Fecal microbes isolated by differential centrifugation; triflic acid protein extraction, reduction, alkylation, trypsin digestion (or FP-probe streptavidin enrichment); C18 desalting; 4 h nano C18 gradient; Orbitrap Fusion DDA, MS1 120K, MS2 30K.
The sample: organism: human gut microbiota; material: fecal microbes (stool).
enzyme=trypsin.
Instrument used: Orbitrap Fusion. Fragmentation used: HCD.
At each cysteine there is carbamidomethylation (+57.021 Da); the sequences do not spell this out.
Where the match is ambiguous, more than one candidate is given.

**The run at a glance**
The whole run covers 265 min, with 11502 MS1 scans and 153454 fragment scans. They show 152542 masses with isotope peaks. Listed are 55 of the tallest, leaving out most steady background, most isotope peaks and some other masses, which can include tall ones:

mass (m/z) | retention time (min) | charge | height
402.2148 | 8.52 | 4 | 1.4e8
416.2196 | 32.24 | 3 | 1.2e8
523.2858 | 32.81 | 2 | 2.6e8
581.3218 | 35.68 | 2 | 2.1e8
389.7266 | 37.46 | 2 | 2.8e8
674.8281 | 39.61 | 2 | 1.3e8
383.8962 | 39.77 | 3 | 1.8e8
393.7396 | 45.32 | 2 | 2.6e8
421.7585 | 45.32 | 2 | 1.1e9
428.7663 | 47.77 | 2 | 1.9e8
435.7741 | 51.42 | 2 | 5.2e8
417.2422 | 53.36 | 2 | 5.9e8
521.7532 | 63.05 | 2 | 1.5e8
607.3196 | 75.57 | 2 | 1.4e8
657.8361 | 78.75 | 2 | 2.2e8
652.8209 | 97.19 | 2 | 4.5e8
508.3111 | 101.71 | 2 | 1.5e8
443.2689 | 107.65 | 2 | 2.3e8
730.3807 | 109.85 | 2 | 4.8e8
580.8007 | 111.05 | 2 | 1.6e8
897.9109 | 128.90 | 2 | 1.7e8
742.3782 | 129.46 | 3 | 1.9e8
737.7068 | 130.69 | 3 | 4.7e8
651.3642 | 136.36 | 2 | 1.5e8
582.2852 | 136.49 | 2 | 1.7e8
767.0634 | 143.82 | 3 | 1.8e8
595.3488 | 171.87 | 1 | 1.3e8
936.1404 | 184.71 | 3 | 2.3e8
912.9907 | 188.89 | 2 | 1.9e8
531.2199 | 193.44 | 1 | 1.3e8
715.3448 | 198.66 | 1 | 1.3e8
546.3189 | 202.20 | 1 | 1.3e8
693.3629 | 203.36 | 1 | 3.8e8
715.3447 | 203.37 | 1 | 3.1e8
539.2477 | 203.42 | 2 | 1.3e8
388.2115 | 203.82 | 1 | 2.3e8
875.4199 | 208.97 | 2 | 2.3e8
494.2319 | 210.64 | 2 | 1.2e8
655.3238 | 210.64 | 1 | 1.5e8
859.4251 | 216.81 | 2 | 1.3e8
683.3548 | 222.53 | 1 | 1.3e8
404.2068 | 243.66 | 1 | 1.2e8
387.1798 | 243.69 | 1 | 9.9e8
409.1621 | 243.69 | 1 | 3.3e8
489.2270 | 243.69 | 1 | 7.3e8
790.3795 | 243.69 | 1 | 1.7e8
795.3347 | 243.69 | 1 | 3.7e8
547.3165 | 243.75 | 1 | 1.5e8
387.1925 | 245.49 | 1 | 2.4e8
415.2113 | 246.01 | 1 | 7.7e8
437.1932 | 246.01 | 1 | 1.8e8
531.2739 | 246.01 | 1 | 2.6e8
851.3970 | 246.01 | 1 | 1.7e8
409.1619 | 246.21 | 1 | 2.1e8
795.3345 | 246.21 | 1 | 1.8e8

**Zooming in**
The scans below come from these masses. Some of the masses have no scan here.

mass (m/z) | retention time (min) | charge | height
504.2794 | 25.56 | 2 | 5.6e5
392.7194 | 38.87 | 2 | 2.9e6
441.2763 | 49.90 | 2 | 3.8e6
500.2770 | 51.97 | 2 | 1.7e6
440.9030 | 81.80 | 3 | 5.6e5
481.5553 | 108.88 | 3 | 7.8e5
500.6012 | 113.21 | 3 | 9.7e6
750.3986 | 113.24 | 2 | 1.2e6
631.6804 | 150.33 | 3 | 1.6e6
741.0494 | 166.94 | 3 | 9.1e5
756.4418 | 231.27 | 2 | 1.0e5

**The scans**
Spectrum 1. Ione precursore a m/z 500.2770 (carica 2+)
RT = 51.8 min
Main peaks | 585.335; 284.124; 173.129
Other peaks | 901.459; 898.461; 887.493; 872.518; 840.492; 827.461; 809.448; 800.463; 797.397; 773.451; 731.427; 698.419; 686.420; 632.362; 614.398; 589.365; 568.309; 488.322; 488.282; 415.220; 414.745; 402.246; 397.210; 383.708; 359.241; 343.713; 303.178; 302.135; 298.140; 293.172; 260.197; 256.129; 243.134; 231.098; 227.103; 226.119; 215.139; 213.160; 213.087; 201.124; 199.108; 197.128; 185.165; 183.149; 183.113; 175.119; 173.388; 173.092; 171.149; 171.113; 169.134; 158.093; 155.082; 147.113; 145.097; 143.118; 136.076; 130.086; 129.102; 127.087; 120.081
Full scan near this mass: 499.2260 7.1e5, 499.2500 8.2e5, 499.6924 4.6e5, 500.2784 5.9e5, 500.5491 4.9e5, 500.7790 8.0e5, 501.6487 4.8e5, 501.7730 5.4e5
Sequence: ATEIPEAIR, probability 99%
Interpreted peaks: 145.097 a2; 155.082 b2-H2O; 158.093 y1-NH3; 173.092 b2; 175.119 y1; 199.108 PE-CO internal; 213.087 TE-H2O internal; 215.139 EI-CO internal; 227.103 PE internal; 231.098 TE internal; 243.134 EI internal; 284.124 b3-H2O; 293.172 y5^2; 298.140 PEA internal; 302.135 b3; 359.241 y3; 397.210 b4-H2O; 415.220 b4; 488.282 y4; 568.309 y5-NH3; 585.335 y5; 698.419 y6; 809.448 y7-H2O; 827.461 y7

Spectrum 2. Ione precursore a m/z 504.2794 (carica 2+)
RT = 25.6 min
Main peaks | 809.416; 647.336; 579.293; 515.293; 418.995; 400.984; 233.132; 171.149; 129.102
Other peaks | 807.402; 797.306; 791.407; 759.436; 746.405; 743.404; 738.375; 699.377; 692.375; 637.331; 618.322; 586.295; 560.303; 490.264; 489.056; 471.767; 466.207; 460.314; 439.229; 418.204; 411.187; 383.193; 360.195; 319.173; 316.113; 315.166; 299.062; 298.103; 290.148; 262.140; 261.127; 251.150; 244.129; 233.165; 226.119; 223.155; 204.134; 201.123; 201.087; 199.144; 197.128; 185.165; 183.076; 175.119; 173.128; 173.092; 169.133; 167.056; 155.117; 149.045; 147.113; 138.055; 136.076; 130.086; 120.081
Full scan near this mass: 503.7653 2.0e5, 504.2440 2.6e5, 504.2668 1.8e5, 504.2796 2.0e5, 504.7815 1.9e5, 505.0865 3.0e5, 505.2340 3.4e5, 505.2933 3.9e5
Sequence: VVATFNSAAK, probability 99%
Interpreted peaks: 120.081 immonium F; 129.102 y1-H2O; 130.086 y1-NH3; 147.113 y1; 171.149 a2; 199.144 b2; 201.123 y2-NH3; 319.173 y6^2; 490.264 y5; 637.331 y6; 738.375 y7; 791.407 y8-H2O; 809.416 y8

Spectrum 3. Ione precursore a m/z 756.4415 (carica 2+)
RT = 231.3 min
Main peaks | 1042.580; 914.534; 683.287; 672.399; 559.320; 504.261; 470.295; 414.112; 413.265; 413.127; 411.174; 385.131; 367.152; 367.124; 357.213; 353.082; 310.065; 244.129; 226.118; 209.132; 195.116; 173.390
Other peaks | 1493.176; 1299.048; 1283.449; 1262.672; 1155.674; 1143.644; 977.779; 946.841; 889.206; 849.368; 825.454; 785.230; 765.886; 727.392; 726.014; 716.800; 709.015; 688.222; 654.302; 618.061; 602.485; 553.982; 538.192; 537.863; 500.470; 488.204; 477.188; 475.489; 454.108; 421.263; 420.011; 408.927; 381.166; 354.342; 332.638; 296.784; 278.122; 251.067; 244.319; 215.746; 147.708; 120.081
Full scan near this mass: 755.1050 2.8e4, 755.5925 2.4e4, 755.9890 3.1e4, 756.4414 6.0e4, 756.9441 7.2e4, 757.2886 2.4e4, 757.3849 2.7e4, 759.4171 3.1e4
Sequence: [Carbamyl]-TVLIQELINNIAK, probability 90%
Interpreted peaks: 226.118 b2-H2O; 244.129 b2; 357.213 b3; 470.295 b4; 559.320 y5; 672.399 y6; 727.392 b6; 914.534 y8; 1042.580 y9; 1155.674 y10

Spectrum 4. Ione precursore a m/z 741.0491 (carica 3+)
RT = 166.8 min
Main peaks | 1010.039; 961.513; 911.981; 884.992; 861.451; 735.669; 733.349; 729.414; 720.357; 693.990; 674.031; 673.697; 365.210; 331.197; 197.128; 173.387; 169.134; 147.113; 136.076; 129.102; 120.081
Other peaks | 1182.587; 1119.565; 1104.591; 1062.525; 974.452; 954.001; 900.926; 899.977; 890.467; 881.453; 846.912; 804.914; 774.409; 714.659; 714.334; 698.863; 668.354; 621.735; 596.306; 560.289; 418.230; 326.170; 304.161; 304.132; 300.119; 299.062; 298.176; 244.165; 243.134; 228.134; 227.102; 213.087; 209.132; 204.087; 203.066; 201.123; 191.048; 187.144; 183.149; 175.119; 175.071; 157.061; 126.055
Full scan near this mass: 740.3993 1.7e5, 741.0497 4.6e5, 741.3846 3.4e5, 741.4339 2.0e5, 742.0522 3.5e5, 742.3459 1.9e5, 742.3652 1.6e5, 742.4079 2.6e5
Sequence: SDPVTLNVLYGPDVPTISPSK with a sodium ion in place of a proton (+21.982 Da); the site is not settled, probability 90%
Interpreted peaks: 129.102 y1-H2O; 136.076 immonium Y; 147.113 y1; 175.071 a2; 203.066 b2; 298.176 PVT internal; 300.119 b3; 331.197 y3; 365.210 y7^2; 418.230 y4; 560.289 y11^2; 673.697 y19^3; 674.031 y19^3+i; 729.414 y7; 804.914 y15^2; 861.451 y16^2; 911.981 y17^2; 961.513 y18^2; 1010.039 y19^2; 1119.565 y11

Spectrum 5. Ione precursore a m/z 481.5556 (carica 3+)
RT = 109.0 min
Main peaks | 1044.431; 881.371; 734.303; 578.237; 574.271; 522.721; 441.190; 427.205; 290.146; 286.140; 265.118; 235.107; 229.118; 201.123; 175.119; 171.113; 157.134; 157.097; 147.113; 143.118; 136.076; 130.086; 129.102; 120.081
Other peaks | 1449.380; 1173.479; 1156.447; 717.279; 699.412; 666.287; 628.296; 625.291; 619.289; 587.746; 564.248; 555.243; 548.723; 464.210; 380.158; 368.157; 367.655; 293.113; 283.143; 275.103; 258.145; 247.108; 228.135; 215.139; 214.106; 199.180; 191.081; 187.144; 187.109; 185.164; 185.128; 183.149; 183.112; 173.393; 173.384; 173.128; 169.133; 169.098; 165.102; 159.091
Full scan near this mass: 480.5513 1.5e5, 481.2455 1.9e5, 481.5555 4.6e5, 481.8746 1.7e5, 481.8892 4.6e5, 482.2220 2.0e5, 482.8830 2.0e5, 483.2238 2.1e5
Sequence: LGVEYFCFHDR, probability 99%
Interpreted peaks: 120.081 immonium F; 129.102 GV-CO internal; 136.076 immonium Y; 143.118 a2; 157.097 GV internal; 171.113 b2; 175.119 y1; 201.123 VE-CO internal; 214.106 y3^2; 229.118 VE internal; 265.118 EY-CO internal; 275.103 EY-H2O internal; 286.140 GVE internal; 290.146 y2; 293.113 EY internal; 367.655 y5^2; 427.205 y3; 441.190 y6^2; 522.721 y7^2; 574.271 y4; 578.237 y8-H2O^2; 717.279 y5-NH3; 734.303 y5; 881.371 y6; 1044.431 y7; 1156.447 y8-NH3; 1173.479 y8

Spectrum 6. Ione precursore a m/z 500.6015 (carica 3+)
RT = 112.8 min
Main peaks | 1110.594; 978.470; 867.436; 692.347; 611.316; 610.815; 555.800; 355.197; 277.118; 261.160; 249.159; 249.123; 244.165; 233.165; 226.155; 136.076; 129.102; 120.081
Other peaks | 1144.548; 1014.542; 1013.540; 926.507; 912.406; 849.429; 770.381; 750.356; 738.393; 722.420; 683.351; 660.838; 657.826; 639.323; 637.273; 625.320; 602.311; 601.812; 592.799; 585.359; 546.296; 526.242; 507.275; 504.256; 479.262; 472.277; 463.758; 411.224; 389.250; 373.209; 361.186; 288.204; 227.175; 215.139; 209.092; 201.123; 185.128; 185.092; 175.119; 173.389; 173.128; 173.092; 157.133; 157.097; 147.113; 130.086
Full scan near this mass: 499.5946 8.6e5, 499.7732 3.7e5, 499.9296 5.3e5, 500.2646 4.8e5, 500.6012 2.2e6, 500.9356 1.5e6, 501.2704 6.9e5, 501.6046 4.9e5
Sequence: IFEPSGFHLVEPK, probability 99%
Interpreted peaks: 120.081 immonium F; 129.102 y1-H2O; 130.086 y1-NH3; 147.113 y1; 157.097 PS-CO internal; 185.092 PS internal; 226.155 y2-H2O; 233.165 a2; 244.165 y2; 249.123 FE-CO internal; 261.160 b2; 277.118 FE internal; 355.197 y3-H2O; 373.209 y3; 463.758 y8^2; 472.277 y4; 479.262 HLVE internal; 507.275 y9^2; 526.242 PSGFH internal; 555.800 y10^2; 585.359 y5; 611.316 y11-H2O^2; 639.323 PSGFHL internal; 722.420 y6; 926.507 y8; 1013.540 y9; 1014.542 y9+i; 1110.594 y10

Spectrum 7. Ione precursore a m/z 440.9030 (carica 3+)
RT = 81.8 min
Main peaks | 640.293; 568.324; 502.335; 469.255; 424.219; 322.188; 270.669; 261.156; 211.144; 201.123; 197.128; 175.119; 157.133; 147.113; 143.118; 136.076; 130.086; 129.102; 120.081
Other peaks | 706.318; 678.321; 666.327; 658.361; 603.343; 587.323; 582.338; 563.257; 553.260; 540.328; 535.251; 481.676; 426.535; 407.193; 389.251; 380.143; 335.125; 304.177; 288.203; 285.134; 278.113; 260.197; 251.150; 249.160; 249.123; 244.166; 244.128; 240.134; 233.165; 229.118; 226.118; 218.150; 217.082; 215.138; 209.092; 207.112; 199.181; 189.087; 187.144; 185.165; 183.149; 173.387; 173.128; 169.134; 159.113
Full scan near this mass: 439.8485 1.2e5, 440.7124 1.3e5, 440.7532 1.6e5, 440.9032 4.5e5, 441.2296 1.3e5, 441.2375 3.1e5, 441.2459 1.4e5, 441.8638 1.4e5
Sequence: ALHFVISEYNK, probability 99%
Interpreted peaks: 120.081 immonium F; 129.102 y1-H2O; 130.086 y1-NH3; 136.076 immonium Y; 147.113 y1; 157.133 a2; 173.128 IS-CO internal; 189.087 SE-CO internal; 201.123 IS internal; 217.082 SE internal; 244.128 y2-NH3; 251.150 LH internal; 261.156 y2; 278.113 YN internal; 285.134 HF internal; 304.177 b3-H2O; 322.188 b3; 380.143 SEY internal; 407.193 y3-NH3; 424.219 y3; 469.255 b4; 535.251 y4-H2O; 540.328 a5; 553.260 y4; 568.324 b5; 640.293 y5

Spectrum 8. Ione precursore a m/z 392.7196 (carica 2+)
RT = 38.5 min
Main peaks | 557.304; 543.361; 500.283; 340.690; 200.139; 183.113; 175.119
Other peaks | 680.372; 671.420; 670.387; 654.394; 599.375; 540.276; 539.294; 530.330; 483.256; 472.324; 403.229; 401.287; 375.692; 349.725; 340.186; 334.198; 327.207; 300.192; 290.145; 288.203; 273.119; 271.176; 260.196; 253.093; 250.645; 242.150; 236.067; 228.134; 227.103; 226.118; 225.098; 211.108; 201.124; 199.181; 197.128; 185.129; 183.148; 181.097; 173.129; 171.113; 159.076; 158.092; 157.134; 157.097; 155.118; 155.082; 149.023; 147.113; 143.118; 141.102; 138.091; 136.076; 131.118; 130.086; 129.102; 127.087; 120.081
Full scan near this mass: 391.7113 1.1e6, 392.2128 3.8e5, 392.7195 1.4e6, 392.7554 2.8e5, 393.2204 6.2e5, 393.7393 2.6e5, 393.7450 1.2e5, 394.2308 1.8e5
Sequence: NLGPLDR, probability 98%
Interpreted peaks: 127.087 GP-CO internal; 143.118 LG-CO internal; 155.082 GP internal; 158.092 y1-NH3; 171.113 LG internal; 175.119 y1; 200.139 a2; 211.108 b2-NH3; 228.134 b2; 250.645 y4^2; 273.119 y2-NH3; 290.145 y2; 403.229 y3; 483.256 y4-NH3; 500.283 y4; 539.294 y5-H2O; 540.276 y5-NH3; 557.304 y5; 670.387 y6

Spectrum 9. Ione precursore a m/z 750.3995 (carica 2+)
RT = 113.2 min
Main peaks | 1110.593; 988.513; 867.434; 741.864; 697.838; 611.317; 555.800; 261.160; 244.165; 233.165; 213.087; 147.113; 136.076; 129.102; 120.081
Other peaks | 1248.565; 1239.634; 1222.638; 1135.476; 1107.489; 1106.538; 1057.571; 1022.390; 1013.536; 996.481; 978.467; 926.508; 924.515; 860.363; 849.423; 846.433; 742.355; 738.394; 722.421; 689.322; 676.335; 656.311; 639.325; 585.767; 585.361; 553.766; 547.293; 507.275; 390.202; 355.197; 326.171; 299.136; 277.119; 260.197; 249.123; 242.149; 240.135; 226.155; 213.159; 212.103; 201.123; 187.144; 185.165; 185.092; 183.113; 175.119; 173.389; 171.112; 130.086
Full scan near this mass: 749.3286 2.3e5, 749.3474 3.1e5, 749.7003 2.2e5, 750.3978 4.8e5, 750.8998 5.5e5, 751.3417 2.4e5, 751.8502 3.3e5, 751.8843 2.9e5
Same neutral mass as scan 6, in a different charge state and at about the same time. The peaks in common include scan 6's y2, y5, y6, y8, y9, y9^2, y10 and y10^2.
Sequence: IFEPSGFHLVEPK, probability 99%
Interpreted peaks: 120.081 immonium F; 129.102 y1-H2O; 130.086 y1-NH3; 147.113 y1; 185.092 PS internal; 185.165 LV-CO internal; 213.159 LV internal; 226.155 y2-H2O; 233.165 a2; 244.165 y2; 249.123 FE-CO internal; 261.160 b2; 277.119 FE internal; 326.171 VEP internal; 355.197 y3-H2O; 390.202 b3; 507.275 y9^2; 547.293 y10-NH3^2; 555.800 y10^2; 585.361 y5; 611.317 y11-H2O^2; 639.325 PSGFHL internal; 722.421 y6; 926.508 y8; 1013.536 y9; 1110.593 y10; 1239.634 y11

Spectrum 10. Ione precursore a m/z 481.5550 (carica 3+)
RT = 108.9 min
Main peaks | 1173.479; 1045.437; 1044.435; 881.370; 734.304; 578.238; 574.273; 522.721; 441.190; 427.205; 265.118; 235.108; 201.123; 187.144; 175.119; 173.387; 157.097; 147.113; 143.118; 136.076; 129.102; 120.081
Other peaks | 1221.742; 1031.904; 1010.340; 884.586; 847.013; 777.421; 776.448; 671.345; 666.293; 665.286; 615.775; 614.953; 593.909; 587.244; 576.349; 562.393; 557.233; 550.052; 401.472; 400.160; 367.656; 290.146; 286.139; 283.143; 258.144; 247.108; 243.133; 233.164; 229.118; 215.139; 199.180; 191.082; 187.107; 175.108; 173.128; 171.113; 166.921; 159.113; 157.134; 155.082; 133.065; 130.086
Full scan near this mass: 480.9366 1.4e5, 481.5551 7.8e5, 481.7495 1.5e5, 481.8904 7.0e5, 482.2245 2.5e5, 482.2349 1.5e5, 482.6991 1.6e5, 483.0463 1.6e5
Same precursor as scan 5 and at about the same time. Recurring here: scan 5's y4, y5, y5^2, y6, y6^2, y7, y7^2 and y8.
Sequence: LGVEYFCFHDR, probability 99%
Interpreted peaks: 120.081 immonium F; 129.102 GV-CO internal; 136.076 immonium Y; 143.118 a2; 157.097 GV internal; 171.113 b2; 175.119 y1; 201.123 VE-CO internal; 229.118 VE internal; 286.139 GVE internal; 290.146 y2; 367.656 y5^2; 400.160 FHD internal; 427.205 y3; 441.190 y6^2; 522.721 y7^2; 574.273 y4; 578.238 y8-H2O^2; 587.244 y8^2; 665.286 y10^2; 734.304 y5; 881.370 y6; 1044.435 y7; 1045.437 y7+i; 1173.479 y8

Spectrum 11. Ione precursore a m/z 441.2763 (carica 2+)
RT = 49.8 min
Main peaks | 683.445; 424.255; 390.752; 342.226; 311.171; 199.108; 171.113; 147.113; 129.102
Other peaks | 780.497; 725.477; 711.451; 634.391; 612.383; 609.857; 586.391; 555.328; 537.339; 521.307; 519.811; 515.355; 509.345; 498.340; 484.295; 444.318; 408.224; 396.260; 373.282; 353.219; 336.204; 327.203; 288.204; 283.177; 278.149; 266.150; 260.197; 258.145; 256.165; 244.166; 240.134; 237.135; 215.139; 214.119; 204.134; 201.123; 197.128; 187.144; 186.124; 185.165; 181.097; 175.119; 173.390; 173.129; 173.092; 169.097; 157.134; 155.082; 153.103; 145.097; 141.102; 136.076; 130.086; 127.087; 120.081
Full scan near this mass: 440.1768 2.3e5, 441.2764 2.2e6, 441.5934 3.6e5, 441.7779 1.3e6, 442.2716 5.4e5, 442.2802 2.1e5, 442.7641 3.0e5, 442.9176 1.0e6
Sequence: TPPAAALLK, probability 99%
Interpreted peaks: 129.102 y1-H2O; 130.086 y1-NH3; 141.102 PA-CO internal; 147.113 y1; 169.097 PA internal; 171.113 a2; 181.097 b2-H2O; 199.108 b2; 214.119 AAA internal; 240.134 PAA internal; 256.165 AAL internal; 260.197 y2; 266.150 PPA internal; 278.149 b3-H2O; 311.171 PAAA internal; 327.203 AAAL internal; 342.226 y7^2; 373.282 y3; 390.752 y8^2; 408.224 PPAAA internal; 424.255 PAAAL internal; 444.318 y4; 515.355 y5; 521.307 PPAAAL internal; 537.339 PAAALL internal; 586.391 y6; 683.445 y7; 780.497 y8

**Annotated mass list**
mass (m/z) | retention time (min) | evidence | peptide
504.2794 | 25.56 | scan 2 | VVATFNSAAK
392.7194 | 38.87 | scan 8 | NLGPLDR
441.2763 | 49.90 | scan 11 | TPPAAALLK
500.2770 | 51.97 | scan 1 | ATEIPEAIR
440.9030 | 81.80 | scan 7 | ALHFVISEYNK
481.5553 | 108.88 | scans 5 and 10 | LGVEYFCFHDR
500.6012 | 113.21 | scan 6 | IFEPSGFHLVEPK
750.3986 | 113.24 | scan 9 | IFEPSGFHLVEPK
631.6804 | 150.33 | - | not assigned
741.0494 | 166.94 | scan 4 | SDPVTLNVLYGPDVPTISPSK, carrying a sodium ion in place of a proton (+21.982 Da) at an undetermined site
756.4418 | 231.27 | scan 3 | [Carbamyl]-TVLIQELINNIAK